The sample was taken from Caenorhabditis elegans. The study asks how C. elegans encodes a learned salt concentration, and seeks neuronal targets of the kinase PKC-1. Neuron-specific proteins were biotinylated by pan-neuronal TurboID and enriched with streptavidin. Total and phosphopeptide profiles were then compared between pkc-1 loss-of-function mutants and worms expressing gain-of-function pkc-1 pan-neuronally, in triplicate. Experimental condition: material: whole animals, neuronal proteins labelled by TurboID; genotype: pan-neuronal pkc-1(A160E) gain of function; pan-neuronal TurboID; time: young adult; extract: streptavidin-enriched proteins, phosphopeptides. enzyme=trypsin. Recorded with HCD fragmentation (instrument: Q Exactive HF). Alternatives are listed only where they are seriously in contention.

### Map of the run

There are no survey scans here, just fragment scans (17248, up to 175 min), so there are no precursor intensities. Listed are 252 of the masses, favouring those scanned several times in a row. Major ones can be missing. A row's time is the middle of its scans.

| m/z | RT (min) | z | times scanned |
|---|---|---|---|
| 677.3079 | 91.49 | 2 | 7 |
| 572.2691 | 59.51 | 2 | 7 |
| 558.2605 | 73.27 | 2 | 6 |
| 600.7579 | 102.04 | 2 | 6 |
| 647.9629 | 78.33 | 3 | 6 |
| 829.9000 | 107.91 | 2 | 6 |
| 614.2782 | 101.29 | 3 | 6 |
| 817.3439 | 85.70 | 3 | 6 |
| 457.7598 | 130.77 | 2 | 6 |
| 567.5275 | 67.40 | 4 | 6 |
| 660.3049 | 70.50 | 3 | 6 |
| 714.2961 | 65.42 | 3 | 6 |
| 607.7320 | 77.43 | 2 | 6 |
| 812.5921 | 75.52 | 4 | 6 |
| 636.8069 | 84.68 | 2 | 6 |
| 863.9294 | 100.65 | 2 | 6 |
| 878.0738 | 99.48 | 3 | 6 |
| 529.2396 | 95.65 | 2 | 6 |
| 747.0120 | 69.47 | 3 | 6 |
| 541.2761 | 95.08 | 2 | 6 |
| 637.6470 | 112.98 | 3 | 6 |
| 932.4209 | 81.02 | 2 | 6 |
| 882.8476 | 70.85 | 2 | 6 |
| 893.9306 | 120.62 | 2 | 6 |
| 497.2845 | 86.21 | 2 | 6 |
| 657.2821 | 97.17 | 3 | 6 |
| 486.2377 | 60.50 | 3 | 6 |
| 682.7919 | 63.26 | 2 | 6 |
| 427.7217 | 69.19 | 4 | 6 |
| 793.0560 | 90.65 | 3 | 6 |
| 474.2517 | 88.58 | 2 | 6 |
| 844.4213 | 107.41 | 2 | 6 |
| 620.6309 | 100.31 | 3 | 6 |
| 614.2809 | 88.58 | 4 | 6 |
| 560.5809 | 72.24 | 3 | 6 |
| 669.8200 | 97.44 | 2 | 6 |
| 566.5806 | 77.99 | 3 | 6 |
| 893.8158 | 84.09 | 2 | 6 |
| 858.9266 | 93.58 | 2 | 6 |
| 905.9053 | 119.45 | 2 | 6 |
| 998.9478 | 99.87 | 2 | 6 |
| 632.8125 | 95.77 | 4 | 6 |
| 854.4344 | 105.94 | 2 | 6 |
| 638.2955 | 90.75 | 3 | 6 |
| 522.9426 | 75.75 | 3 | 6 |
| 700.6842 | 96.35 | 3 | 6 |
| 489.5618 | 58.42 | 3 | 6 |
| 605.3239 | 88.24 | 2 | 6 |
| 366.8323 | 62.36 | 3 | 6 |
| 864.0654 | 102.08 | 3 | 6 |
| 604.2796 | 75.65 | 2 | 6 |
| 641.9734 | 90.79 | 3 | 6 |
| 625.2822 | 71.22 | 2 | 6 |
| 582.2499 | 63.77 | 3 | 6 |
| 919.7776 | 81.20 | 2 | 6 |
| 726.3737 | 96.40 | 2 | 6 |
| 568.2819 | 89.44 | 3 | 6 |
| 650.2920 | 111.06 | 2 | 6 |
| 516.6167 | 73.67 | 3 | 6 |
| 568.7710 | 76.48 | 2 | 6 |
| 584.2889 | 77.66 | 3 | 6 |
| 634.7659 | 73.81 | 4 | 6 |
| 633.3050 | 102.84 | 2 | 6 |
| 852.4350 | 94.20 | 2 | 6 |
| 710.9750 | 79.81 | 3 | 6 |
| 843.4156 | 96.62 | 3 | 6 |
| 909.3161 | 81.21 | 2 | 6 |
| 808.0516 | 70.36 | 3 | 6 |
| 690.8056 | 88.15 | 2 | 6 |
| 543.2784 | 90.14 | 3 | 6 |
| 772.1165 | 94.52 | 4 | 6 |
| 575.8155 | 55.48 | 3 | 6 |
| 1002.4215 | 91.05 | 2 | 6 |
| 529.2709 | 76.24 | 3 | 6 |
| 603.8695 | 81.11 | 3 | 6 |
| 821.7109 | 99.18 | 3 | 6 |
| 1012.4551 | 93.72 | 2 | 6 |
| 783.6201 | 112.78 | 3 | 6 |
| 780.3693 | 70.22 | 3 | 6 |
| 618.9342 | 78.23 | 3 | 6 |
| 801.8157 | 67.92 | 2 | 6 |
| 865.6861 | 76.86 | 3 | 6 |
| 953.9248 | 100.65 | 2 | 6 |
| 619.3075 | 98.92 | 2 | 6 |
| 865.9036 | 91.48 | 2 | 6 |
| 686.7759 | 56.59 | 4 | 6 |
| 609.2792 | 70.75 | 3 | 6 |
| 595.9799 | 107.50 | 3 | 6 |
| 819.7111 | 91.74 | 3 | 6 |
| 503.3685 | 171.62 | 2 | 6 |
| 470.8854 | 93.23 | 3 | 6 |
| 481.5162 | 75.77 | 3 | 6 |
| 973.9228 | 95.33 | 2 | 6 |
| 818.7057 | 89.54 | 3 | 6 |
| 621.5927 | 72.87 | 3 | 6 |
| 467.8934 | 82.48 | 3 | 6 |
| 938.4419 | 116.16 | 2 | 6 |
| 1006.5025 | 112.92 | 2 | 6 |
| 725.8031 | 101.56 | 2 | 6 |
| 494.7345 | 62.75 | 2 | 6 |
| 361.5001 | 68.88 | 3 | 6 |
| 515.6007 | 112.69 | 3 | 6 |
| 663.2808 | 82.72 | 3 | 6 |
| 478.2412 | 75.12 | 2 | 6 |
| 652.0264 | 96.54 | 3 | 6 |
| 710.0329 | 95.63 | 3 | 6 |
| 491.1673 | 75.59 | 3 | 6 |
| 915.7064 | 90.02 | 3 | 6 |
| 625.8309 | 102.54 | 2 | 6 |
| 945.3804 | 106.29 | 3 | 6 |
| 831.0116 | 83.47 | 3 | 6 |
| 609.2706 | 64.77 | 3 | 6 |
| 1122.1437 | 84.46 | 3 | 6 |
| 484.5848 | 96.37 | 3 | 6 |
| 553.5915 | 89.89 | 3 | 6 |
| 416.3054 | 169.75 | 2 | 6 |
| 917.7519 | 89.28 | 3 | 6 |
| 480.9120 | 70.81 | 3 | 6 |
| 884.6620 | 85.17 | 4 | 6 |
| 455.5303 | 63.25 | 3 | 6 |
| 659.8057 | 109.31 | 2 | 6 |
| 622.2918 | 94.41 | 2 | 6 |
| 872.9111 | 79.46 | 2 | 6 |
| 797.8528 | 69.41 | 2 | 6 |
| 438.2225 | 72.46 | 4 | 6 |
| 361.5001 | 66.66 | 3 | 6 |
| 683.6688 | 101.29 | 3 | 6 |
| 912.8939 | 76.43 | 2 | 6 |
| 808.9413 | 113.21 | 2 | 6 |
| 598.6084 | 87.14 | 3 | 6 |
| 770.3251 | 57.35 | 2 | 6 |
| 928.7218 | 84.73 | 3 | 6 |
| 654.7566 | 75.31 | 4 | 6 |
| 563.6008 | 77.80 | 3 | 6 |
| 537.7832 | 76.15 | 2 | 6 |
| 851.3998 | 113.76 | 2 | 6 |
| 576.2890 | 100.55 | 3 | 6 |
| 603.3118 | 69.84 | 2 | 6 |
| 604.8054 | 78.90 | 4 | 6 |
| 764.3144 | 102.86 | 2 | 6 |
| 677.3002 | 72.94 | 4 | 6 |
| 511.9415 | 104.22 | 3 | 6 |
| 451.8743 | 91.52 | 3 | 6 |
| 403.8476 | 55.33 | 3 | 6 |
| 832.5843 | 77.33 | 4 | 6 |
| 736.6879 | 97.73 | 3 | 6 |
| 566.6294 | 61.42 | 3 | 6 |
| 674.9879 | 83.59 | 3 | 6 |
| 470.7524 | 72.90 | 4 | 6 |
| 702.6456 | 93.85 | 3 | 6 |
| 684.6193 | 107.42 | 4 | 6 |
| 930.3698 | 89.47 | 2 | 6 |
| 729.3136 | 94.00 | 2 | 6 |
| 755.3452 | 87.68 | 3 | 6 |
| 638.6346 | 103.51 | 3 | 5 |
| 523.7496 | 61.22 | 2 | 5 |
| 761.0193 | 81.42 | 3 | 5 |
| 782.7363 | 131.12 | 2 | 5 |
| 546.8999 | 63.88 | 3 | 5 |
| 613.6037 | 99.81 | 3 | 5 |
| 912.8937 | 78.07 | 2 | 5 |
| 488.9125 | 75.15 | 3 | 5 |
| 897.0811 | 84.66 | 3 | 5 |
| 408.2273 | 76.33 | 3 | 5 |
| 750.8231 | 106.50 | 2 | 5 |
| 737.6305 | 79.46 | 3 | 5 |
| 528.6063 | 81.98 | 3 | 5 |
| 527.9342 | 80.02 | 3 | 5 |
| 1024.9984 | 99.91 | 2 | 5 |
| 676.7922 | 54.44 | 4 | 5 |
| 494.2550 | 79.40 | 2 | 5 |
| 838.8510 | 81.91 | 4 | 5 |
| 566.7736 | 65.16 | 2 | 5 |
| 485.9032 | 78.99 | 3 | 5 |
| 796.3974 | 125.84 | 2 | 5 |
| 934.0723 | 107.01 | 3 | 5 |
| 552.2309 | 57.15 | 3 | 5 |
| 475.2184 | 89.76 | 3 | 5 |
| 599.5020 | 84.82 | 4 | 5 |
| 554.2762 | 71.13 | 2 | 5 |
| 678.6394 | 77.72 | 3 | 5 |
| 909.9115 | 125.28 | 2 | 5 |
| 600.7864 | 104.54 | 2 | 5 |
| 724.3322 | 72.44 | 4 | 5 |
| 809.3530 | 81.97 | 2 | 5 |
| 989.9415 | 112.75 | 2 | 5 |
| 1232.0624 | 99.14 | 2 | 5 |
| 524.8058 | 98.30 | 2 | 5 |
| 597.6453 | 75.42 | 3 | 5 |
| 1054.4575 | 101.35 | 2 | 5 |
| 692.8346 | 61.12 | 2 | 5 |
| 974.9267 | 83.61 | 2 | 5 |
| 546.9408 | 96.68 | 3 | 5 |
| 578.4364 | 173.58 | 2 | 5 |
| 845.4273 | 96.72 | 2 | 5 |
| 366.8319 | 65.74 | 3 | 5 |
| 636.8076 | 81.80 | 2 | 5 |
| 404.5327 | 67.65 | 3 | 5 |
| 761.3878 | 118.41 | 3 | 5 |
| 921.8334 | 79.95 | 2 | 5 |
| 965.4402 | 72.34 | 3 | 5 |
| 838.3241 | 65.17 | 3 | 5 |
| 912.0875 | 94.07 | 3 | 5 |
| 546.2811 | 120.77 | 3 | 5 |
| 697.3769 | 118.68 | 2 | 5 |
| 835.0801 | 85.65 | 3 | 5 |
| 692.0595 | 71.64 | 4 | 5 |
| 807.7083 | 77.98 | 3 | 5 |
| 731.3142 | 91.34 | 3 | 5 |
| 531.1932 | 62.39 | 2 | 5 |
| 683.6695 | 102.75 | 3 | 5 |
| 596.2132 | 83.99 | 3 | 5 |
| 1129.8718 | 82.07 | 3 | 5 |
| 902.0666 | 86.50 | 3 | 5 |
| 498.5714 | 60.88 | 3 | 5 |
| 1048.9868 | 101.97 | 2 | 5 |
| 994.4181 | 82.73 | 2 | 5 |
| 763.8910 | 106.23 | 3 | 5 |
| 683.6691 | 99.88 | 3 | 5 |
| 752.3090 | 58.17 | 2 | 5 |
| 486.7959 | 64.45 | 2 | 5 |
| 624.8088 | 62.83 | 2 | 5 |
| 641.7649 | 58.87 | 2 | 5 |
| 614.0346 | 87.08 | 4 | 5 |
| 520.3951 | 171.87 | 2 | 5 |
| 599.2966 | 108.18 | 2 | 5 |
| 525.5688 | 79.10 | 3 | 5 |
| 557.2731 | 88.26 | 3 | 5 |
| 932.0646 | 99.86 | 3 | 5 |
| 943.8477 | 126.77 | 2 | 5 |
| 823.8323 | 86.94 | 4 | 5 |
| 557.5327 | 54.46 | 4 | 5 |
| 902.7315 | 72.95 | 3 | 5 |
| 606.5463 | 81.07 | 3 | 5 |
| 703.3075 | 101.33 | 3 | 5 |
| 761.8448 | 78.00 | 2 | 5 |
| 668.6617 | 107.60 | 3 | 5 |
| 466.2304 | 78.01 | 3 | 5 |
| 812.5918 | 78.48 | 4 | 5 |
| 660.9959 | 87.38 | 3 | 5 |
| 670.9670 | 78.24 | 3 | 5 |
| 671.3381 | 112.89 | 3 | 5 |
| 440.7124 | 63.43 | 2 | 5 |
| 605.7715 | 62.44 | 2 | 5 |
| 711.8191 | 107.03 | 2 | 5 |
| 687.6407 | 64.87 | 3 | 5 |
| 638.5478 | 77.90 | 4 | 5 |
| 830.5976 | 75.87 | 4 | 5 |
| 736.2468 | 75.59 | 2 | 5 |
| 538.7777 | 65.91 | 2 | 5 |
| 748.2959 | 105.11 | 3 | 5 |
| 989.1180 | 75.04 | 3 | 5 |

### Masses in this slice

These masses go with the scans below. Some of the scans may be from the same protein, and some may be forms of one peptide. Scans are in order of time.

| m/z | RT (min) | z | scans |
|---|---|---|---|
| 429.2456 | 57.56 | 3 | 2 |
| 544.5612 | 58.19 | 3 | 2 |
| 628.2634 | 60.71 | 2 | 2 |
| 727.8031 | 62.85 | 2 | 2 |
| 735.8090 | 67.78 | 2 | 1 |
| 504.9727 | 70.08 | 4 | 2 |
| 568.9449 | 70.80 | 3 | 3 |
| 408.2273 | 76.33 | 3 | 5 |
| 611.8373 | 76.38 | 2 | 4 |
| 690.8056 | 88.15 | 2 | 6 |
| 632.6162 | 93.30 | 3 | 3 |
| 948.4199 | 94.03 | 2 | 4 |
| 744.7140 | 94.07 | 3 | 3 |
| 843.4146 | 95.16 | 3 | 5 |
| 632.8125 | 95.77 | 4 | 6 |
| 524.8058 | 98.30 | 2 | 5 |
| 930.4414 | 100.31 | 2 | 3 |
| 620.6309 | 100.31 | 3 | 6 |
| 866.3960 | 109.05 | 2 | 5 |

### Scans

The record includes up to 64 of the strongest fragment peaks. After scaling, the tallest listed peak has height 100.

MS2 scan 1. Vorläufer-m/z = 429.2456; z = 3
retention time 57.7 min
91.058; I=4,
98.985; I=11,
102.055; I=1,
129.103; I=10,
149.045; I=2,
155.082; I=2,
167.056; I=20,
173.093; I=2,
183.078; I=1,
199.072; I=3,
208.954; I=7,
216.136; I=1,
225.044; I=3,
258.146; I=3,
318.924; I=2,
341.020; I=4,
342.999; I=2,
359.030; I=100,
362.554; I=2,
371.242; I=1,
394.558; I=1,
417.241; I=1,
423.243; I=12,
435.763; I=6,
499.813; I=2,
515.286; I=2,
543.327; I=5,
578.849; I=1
Potential peptides:
  EASKEIVTRPR | 0.90
Source protein: Pyruvate carboxylase 1 (pyc-1, O17732)
Peak annotations: 371.242 y6^2, 435.763 y7^2 +E, 499.813 y8^2 +K, 543.327 y9^2 +S, 362.554 y9^3, 578.849 y10^2 +A, 183.078 b2-H2O, 102.055 a1, 173.093 a2, 423.243 prec-H2O^3

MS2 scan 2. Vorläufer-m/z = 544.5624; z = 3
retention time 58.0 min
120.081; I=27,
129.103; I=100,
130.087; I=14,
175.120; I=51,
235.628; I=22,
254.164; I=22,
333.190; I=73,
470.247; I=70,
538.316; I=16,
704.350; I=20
Potential peptides:
  KES(+79.97)TGDTESFHSAR | 0.45
  KESTGDT(+79.97)ESFHSAR | 0.25
  KEST(+79.97)GDTESFHSAR | 0.20
Same sequence; the site is what is uncertain.
Source protein: Bridge-like lipid transfer protein family member 1 C-terminal domain-containing protein (lpd-3, A0A0K3AUC6)
Peak annotations for the first candidate: 175.120 y1 +R, 333.190 y3 +SA, 470.247 y4 +H, 235.628 y4^2, 704.350 y6 +SF, 120.081 F immonium

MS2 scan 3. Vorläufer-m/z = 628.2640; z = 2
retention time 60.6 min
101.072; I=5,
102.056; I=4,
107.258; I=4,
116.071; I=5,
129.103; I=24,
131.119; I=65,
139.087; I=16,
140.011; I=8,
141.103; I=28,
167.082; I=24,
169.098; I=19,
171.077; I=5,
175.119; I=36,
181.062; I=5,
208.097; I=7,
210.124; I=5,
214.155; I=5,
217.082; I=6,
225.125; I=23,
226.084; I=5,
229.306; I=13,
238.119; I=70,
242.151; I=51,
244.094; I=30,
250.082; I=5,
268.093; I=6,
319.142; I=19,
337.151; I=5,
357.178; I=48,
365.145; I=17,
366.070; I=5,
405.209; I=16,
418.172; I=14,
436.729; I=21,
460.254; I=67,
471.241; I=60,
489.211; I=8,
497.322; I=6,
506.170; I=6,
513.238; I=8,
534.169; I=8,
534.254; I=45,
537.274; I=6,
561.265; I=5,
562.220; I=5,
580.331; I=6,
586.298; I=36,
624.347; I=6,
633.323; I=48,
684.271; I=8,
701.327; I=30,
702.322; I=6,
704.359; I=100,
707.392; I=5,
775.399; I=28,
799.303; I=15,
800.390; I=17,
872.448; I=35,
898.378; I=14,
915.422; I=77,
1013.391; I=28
Potential peptides:
  ESS(+79.97)PAAVETER | 0.98
Source protein: MADF domain-containing protein (lido-15, Q9TZ87)
Peak annotations: 175.119 y1 +R, 405.209 y3 +TE, 534.254 y4 +E, 633.323 y5 +V, 704.359 y6 +A, 775.399 y7 +A, 872.448 y8 +P, 436.729 y8^2, 217.082 b2 +ES, 471.241 y9-H3PO4^2, 366.070 b3-H2O, 102.056 a1, 242.151 internal AAV

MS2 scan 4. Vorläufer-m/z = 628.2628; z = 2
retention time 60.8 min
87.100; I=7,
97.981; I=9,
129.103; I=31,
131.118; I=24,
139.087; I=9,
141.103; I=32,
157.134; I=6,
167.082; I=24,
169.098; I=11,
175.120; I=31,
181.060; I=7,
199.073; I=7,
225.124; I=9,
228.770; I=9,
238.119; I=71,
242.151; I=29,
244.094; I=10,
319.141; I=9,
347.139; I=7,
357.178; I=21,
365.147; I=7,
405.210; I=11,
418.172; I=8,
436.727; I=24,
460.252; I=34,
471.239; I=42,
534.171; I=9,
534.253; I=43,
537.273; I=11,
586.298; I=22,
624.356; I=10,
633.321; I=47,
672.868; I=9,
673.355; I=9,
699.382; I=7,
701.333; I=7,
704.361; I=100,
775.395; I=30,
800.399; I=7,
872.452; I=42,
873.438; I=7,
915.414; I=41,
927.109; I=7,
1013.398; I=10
The same precursor as scan 3 and at about the same time. The peaks in common include scan 3's y1, y3, y4, y5, y6, y7, y8 and y8^2.
Potential peptides:
  ESS(+79.97)PAAVETER | 0.95
Source protein: MADF domain-containing protein (lido-15, Q9TZ87)
Peak annotations: 175.120 y1 +R, 405.210 y3 +TE, 534.253 y4 +E, 633.321 y5 +V, 704.361 y6 +A, 775.395 y7 +A, 872.452 y8 +P, 436.727 y8^2, 471.239 y9-H3PO4^2, 199.073 b2-H2O, 141.103 internal PA-CO, 169.098 internal PA, 242.151 internal AAV

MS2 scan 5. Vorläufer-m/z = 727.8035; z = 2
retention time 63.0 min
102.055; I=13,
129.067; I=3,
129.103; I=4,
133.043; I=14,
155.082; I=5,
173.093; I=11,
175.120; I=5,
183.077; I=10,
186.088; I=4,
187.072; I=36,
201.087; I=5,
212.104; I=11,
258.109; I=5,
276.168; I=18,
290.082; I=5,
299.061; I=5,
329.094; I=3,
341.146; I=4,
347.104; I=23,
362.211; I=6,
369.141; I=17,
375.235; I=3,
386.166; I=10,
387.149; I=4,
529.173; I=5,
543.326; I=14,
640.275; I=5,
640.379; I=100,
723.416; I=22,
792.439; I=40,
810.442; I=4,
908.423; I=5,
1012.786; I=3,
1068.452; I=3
Potential peptides:
  EAGEC(+57.02)ST(+79.97)PPAVTR | 0.98
Source protein: Histone-lysine N-methyltransferase set-26 (set-26, Q9U263) (or a close relative)
Peak annotations: 175.120 y1 +R, 276.168 y2 +T, 375.235 y3 +V, 543.326 y5 +PA, 640.379 y6 +P, 908.423 y8 +ST(+79.97), 1068.452 y9 +C(+57.02), 201.087 b2 +EA, 258.109 b3 +G, 387.149 b4 +E, 723.416 y7-H3PO4, 362.211 y7-H3PO4^2, 810.442 y8-H3PO4, 183.077 b2-H2O, 369.141 b4-H2O, 529.173 b5-H2O, 102.055 a1, 173.093 a2, 129.067 internal AG, 187.072 internal GE, 290.082 internal EC(+57.02), 329.094 internal GEC(+57.02)-H2O, 347.104 internal GEC(+57.02), 133.043 C(cam) immonium

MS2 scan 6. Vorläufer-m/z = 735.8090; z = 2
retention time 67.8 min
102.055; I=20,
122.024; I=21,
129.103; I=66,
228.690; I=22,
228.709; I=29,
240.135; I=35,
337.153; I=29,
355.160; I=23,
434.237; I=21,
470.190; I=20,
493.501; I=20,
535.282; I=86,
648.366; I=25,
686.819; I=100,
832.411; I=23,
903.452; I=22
Potential peptides:
  (-17.03)-QKDDAS(+79.97)DITGTTR | 0.99
Source protein: Bridge-like lipid transfer protein family member 1 C-terminal domain-containing protein (lpd-3, A0A0K3AUC6)
Peak annotations: 434.237 y4, 535.282 y5 +T, 648.366 y6 +I, 240.135 b2 +(-17.03)-QK, 355.160 b3 +D, 470.190 b4 +D, 832.411 y8-H3PO4, 903.452 y9-H3PO4, 337.153 b3-H2O, 686.819 prec-H3PO4^2

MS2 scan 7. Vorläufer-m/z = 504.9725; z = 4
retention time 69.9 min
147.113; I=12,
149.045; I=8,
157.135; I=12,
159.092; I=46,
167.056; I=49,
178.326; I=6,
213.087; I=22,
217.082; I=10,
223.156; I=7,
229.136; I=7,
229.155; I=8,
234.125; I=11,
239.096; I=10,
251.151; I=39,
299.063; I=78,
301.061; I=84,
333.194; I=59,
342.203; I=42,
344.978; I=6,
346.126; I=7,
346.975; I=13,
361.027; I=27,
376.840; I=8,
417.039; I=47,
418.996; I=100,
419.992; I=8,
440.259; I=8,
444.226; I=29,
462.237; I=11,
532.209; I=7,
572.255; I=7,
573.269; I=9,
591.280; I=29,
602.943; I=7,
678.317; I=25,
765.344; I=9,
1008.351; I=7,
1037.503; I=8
Potential peptides:
  LHS(+79.97)LDHKPDESSEEWK | 0.60
  LHSLDHKPDES(+79.97)SEEWK | 0.30
Same sequence; the site is what is uncertain.
Source protein: UTP--glucose-1-phosphate uridylyltransferase (rml-1, Q9XUS6)
Peak annotations for the first candidate: 147.113 y1 +K, 333.194 y2 +W, 462.237 y3 +E, 591.280 y4 +E, 678.317 y5 +S, 765.344 y6 +S, 251.151 b2 +LH, 444.226 y3-H2O, 573.269 y4-H2O, 223.156 a2, 346.126 internal SEE, 532.209 internal SEEW, 159.092 W immonium

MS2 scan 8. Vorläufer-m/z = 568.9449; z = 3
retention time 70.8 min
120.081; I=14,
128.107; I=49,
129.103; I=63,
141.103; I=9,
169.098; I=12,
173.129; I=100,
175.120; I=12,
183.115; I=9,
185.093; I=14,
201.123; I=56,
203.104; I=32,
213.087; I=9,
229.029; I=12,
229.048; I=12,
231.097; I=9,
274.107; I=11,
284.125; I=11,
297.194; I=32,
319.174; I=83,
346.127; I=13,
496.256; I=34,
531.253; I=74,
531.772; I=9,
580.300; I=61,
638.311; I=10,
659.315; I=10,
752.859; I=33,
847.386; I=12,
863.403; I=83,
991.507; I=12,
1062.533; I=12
Potential peptides:
  VTTEDPAKGFQPDSGR | 0.99
Source protein: Pyruvate carboxylase 1 (pyc-1, O17732)
Peak annotations: 175.120 y1 +R, 319.174 y3 +SG, 531.253 y5 +PD, 659.315 y6 +Q, 863.403 y8 +GF, 991.507 y9 +K, 496.256 y9^2, 1062.533 y10 +A, 531.772 y10^2, 580.300 y11^2 +P, 752.859 y14^2 +TED, 201.123 b2 +VT, 183.115 b2-H2O, 173.129 a2, 141.103 internal PA-CO, 169.098 internal PA, 185.093 internal DP-CO, 203.104 internal TT, 213.087 internal DP, 231.097 internal TE, 284.125 internal DPA, 297.194 internal PAK, 346.127 internal TED, 120.081 F immonium

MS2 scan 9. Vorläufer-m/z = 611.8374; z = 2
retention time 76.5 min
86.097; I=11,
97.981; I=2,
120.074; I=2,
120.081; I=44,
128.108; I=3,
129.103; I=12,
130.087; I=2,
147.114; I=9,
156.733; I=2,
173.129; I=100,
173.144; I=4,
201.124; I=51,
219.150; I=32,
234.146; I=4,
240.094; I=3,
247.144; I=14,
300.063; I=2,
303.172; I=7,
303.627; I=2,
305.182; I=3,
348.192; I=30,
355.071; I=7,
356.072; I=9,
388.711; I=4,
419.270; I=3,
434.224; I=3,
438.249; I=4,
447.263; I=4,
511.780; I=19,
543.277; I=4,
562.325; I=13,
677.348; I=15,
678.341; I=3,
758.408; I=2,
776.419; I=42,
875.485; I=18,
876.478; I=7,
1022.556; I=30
Potential peptides:
  SIFVVDKEASK | 0.99
Source protein: Pyruvate carboxylase 1 (pyc-1, O17732)
Peak annotations: 147.114 y1 +K, 234.146 y2 +S, 305.182 y3 +A, 434.224 y4 +E, 562.325 y5 +K, 677.348 y6 +D, 776.419 y7 +V, 388.711 y7^2, 875.485 y8 +V, 438.249 y8^2, 1022.556 y9 +F, 511.780 y9^2, 201.124 b2 +SI, 348.192 b3 +F, 447.263 b4 +V, 129.103 y1-H2O, 130.087 y1-NH3, 758.408 y7-H2O, 173.129 a2, 219.150 internal FV-CO, 247.144 internal FV, 86.097 L/I immonium, 120.081 F immonium

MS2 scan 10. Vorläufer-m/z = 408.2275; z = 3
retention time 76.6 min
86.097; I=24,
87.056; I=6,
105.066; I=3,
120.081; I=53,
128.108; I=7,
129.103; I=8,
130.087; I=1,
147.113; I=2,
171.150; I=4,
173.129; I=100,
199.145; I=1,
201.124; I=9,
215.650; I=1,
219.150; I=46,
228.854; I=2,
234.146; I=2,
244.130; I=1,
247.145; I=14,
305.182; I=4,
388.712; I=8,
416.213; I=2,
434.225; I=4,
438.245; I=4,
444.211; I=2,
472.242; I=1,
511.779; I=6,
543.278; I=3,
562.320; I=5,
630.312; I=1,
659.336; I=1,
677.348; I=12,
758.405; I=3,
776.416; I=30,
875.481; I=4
Same neutral mass as scan 9, in a different charge state and at about the same time. Recurring here: that scan's y4, y5, y6, y7, y7^2, y8, y8^2 and y9^2.
Potential peptides:
  SIFVVDKEASK | 0.99
Source protein: Pyruvate carboxylase 1 (pyc-1, O17732)
Peak annotations: 147.113 y1 +K, 234.146 y2 +S, 305.182 y3 +A, 434.225 y4 +E, 562.320 y5 +K, 677.348 y6 +D, 776.416 y7 +V, 388.712 y7^2, 875.481 y8 +V, 438.245 y8^2, 511.779 y9^2 +F, 201.124 b2 +SI, 129.103 y1-H2O, 130.087 y1-NH3, 416.213 y4-H2O, 659.336 y6-H2O, 758.405 y7-H2O, 173.129 a2, 171.150 internal VV-CO, 199.145 internal VV, 219.150 internal FV-CO, 244.130 internal DK, 247.145 internal FV, 444.211 internal DKEA, 472.242 internal VDKE, 86.097 L/I immonium, 120.081 F immonium

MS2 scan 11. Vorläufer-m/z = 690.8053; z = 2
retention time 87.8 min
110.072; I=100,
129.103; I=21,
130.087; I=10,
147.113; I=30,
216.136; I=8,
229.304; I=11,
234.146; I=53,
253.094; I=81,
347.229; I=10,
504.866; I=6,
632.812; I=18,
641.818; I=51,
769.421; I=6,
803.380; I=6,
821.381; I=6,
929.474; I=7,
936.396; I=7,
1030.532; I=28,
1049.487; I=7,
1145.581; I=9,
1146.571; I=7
Potential peptides:
  HDTGLS(+79.97)LDDISK | 0.70
  HDT(+79.97)GLSLDDISK | 0.30
Same sequence; the site is what is uncertain.
Source protein: Pyruvate carboxylase 1 (pyc-1, O17732)
Peak annotations for the first candidate: 147.113 y1 +K, 234.146 y2 +S, 347.229 y3 +I, 253.094 b2 +HD, 129.103 y1-H2O, 130.087 y1-NH3, 216.136 y2-H2O, 1030.532 y10-H3PO4, 1145.581 y11-H3PO4, 821.381 b8-H3PO4, 936.396 b9-H3PO4, 1049.487 b10-H3PO4, 641.818 prec-H3PO4^2, 110.072 H immonium

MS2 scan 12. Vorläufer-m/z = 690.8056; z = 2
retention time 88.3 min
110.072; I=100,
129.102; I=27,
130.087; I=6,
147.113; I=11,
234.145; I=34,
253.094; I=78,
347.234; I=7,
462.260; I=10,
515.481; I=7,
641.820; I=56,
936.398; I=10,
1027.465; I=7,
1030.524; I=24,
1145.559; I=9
Potential peptides:
  HDTGLS(+79.97)LDDISK | 0.75
  HDT(+79.97)GLSLDDISK | 0.25
Same sequence; the site is what is uncertain.
Source protein: Pyruvate carboxylase 1 (pyc-1, O17732)
Peak annotations for the first candidate: 147.113 y1 +K, 234.145 y2 +S, 347.234 y3 +I, 462.260 y4 +D, 1027.465 y9, 253.094 b2 +HD, 129.102 y1-H2O, 130.087 y1-NH3, 1030.524 y10-H3PO4, 1145.559 y11-H3PO4, 936.398 b9-H3PO4, 641.820 prec-H3PO4^2, 110.072 H immonium

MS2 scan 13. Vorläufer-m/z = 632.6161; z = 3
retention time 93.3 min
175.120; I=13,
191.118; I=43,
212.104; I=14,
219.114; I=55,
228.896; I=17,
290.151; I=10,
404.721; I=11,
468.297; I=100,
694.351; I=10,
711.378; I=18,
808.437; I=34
Potential peptides:
  FAAFAS(+79.97)PDNSPNEPPVR | 0.50
  FAAFASPDNS(+79.97)PNEPPVR | 0.40
Same sequence; the site is what is uncertain.
Source protein: Transmembrane protein (nrsn-1, O61906)
Peak annotations for the first candidate: 175.120 y1 +R, 468.297 y4 +PPV, 711.378 y6 +NE, 808.437 y7 +P, 404.721 y7^2, 219.114 b2 +FA, 290.151 b3 +A, 694.351 y6-NH3, 191.118 a2, 212.104 internal PN

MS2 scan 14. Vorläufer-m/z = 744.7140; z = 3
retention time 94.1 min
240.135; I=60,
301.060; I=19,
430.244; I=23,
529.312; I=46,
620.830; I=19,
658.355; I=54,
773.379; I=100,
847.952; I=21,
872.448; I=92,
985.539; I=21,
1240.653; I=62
Potential peptides:
  EKLS(+79.97)PGTAKPSALVDEVSAPR | 0.85
Source protein: Transmembrane protein (nrsn-1, O61906)
Peak annotations: 430.244 y4, 529.312 y5 +V, 658.355 y6 +E, 773.379 y7 +D, 872.448 y8 +V, 985.539 y9 +L, 1240.653 y12 +PSA, 620.830 y12^2, 847.952 y17^2, 240.135 b2-H2O

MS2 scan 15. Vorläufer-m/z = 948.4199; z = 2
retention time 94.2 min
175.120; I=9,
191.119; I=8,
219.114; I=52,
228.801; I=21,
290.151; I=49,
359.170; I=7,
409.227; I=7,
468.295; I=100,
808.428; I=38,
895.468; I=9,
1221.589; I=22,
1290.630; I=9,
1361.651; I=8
Potential peptides:
  FAAFAS(+79.97)PDNSPNEPPVR | 0.99
Source protein: Transmembrane protein (nrsn-1, O61906)
Peak annotations: 175.120 y1 +R, 468.295 y4 +PPV, 808.428 y7 +PNE, 895.468 y8 +S, 1221.589 y11 +PDN, 219.114 b2 +FA, 290.151 b3 +A, 1361.651 y13-H3PO4, 191.119 a2

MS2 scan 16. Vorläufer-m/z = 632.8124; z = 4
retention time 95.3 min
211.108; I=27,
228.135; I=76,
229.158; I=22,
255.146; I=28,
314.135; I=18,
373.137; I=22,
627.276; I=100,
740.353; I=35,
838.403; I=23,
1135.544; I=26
Potential peptides:
  VQPSEKKS(+79.97)PTTVPTDLLDQEVH | 0.35
  VQPSEKKSPTT(+79.97)VPTDLLDQEVH | 0.10
  VQPS(+79.97)EKKSPTTVPTDLLDQEVH | 0.05
Same sequence; the site is what is uncertain.
Source protein: Transmembrane protein (nrsn-1, O61906), if the peptide is right
Peak annotations for the first candidate: 255.146 y2 +VH, 627.276 y5 +DQE, 740.353 y6 +L, 228.135 b2 +VQ, 838.403 b15^2, 211.108 b2-NH3, 314.135 internal PSE, 373.137 internal DQE

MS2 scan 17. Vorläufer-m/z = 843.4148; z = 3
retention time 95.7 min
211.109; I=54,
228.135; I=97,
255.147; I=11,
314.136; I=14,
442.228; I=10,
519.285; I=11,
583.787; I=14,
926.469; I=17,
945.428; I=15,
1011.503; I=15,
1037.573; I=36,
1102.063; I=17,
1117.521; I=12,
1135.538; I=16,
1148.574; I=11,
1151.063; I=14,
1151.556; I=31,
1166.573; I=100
Potential peptides:
  VQPSEKKS(+79.97)PTTVPTDLLDQEVH | 0.45
  VQPSEKKSPT(+79.97)TVPTDLLDQEVH | 0.05
  VQPS(+79.97)EKKSPTTVPTDLLDQEVH | 0.05
Same sequence; the site is what is uncertain.
Source protein: Transmembrane protein (nrsn-1, O61906), if the peptide is right
Peak annotations for the first candidate: 255.147 y2 +VH, 314.136 y5^2 +DQE, 1166.573 y10, 583.787 y10^2, 1151.063 y20^2, 228.135 b2 +VQ, 1148.574 y10-H2O, 1102.063 y20-H3PO4^2, 211.109 b2-NH3, 442.228 internal PSEK, 1151.556 y20^2+i

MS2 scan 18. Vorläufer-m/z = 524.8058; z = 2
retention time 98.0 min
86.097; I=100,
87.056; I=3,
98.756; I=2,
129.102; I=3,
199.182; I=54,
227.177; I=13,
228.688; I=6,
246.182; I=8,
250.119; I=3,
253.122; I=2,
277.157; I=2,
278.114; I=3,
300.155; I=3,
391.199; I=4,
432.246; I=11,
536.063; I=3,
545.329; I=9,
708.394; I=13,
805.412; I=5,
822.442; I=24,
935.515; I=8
Potential peptides:
  LLNYLGEVK | 0.99
Source protein: Pyruvate carboxylase 1 (pyc-1, O17732)
Peak annotations: 246.182 y2 +VK, 432.246 y4 +GE, 545.329 y5 +L, 708.394 y6 +Y, 822.442 y7 +N, 935.515 y8 +L, 227.177 b2 +LL, 129.102 y1-H2O, 805.412 y7-NH3, 199.182 a2, 250.119 internal NY-CO, 277.157 internal YL, 278.114 internal NY, 300.155 internal LGE, 391.199 internal LNY, 86.097 L/I immonium, 87.056 N immonium

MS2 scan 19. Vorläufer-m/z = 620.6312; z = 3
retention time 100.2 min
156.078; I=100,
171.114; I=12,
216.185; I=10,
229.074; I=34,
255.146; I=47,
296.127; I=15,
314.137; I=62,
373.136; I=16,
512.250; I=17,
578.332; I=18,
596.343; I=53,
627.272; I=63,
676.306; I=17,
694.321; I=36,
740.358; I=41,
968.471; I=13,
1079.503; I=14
Potential peptides:
  KS(+79.97)PTTVPTDLLDQEVH | 0.75
  KSPT(+79.97)TVPTDLLDQEVH | 0.10
Same sequence; the site is what is uncertain.
Source protein: Transmembrane protein (nrsn-1, O61906)
Peak annotations for the first candidate: 156.078 y1 +H, 255.146 y2 +V, 512.250 y4 +QE, 627.272 y5 +D, 314.137 y5^2, 740.358 y6 +L, 968.471 y8 +DL, 694.321 b6, 596.343 b6-H3PO4, 676.306 b6-H2O, 373.136 internal DQE

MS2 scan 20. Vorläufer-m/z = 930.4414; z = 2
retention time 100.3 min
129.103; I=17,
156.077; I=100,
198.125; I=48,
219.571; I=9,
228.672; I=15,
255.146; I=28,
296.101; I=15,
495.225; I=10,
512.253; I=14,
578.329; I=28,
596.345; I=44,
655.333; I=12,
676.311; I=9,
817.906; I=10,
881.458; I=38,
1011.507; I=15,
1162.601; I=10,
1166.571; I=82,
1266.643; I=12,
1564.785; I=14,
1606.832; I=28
Potential peptides:
  KS(+79.97)PTTVPTDLLDQEVH | 0.90
Source protein: Transmembrane protein (nrsn-1, O61906)
Peak annotations: 156.077 y1 +H, 255.146 y2 +V, 512.253 y4 +QE, 1166.571 y10, 1564.785 y14, 296.101 b2 +KS(+79.97), 495.225 y4-NH3, 198.125 b2-H3PO4, 596.345 b6-H3PO4, 676.311 b6-H2O, 1606.832 b15-H3PO4, 881.458 prec-H3PO4^2, 655.333 internal PTDLLD

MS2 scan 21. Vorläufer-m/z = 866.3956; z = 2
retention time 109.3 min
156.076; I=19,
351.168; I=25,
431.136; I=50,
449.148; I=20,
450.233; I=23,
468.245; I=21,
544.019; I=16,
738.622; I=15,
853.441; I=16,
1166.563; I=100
Potential peptides:
  S(+79.97)PTTVPTDLLDQEVH | 0.50
Source protein: Transmembrane protein (nrsn-1, O61906), if the peptide is right
Peak annotations: 156.076 y1 +H, 853.441 y7, 1166.563 y10 +PTD, 449.148 b4-H2O, 468.245 b5-H3PO4

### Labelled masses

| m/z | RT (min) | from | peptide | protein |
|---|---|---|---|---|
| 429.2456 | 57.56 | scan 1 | EASKEIVTRPR | pyc-1 |
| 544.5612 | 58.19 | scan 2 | KES(+79.97)TGDTESFHSAR (site uncertain) | lpd-3 |
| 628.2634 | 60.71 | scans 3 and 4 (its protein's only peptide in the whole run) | ESS(+79.97)PAAVETER | lido-15 (rests on one peptide) |
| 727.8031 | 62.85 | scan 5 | EAGEC(+57.02)ST(+79.97)PPAVTR | set-26 (or a close relative) |
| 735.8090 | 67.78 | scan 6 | (-17.03)-QKDDAS(+79.97)DITGTTR | lpd-3 |
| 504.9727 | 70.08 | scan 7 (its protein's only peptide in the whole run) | LHS(+79.97)LDHKPDESSEEWK (site uncertain) | rml-1 (rests on one peptide) |
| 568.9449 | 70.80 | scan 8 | VTTEDPAKGFQPDSGR | pyc-1 |
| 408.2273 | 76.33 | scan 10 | SIFVVDKEASK | pyc-1 |
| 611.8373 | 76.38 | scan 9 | SIFVVDKEASK | pyc-1 |
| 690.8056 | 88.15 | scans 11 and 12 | HDTGLS(+79.97)LDDISK (site uncertain) | pyc-1 |
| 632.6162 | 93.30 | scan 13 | FAAFAS(+79.97)PDNSPNEPPVR (site uncertain) | nrsn-1 |
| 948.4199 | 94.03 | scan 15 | FAAFAS(+79.97)PDNSPNEPPVR | nrsn-1 |
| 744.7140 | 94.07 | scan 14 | EKLS(+79.97)PGTAKPSALVDEVSAPR | nrsn-1 |
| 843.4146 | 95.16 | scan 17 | VQPSEKKS(+79.97)PTTVPTDLLDQEVH (only a guess) | nrsn-1, if the peptide is right |
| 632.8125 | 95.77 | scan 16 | VQPSEKKS(+79.97)PTTVPTDLLDQEVH (only a guess) | nrsn-1, if the peptide is right |
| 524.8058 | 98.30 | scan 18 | LLNYLGEVK | pyc-1 |
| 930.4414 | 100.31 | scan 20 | KS(+79.97)PTTVPTDLLDQEVH | nrsn-1 |
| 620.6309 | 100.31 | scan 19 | KS(+79.97)PTTVPTDLLDQEVH (site uncertain) | nrsn-1 |
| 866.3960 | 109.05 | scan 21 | S(+79.97)PTTVPTDLLDQEVH (uncertain) | nrsn-1, if the peptide is right |

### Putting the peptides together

- Scans 1, 8, 9, 10, 11, 12 and 18: 5 peptides of Pyruvate carboxylase 1 (pyc-1, O17732). These scans cover residues 373-388, 495-503, 818-829 and 1082-1099 of its 1175 residues.
- Scans 2 and 6: 2 peptides of Bridge-like lipid transfer protein family member 1 C-terminal domain-containing protein (lpd-3, A0A0K3AUC6). These scans cover residues 1122-1135 and 3334-3346 of its 4020 residues.
- Scans 13, 14, 15, 19 and 20: 3 peptides of Transmembrane protein (nrsn-1, O61906). These scans cover residues 12-32, 181-197 and 228-243 of its 243 residues. Scans 16, 17 and 21 may belong here too.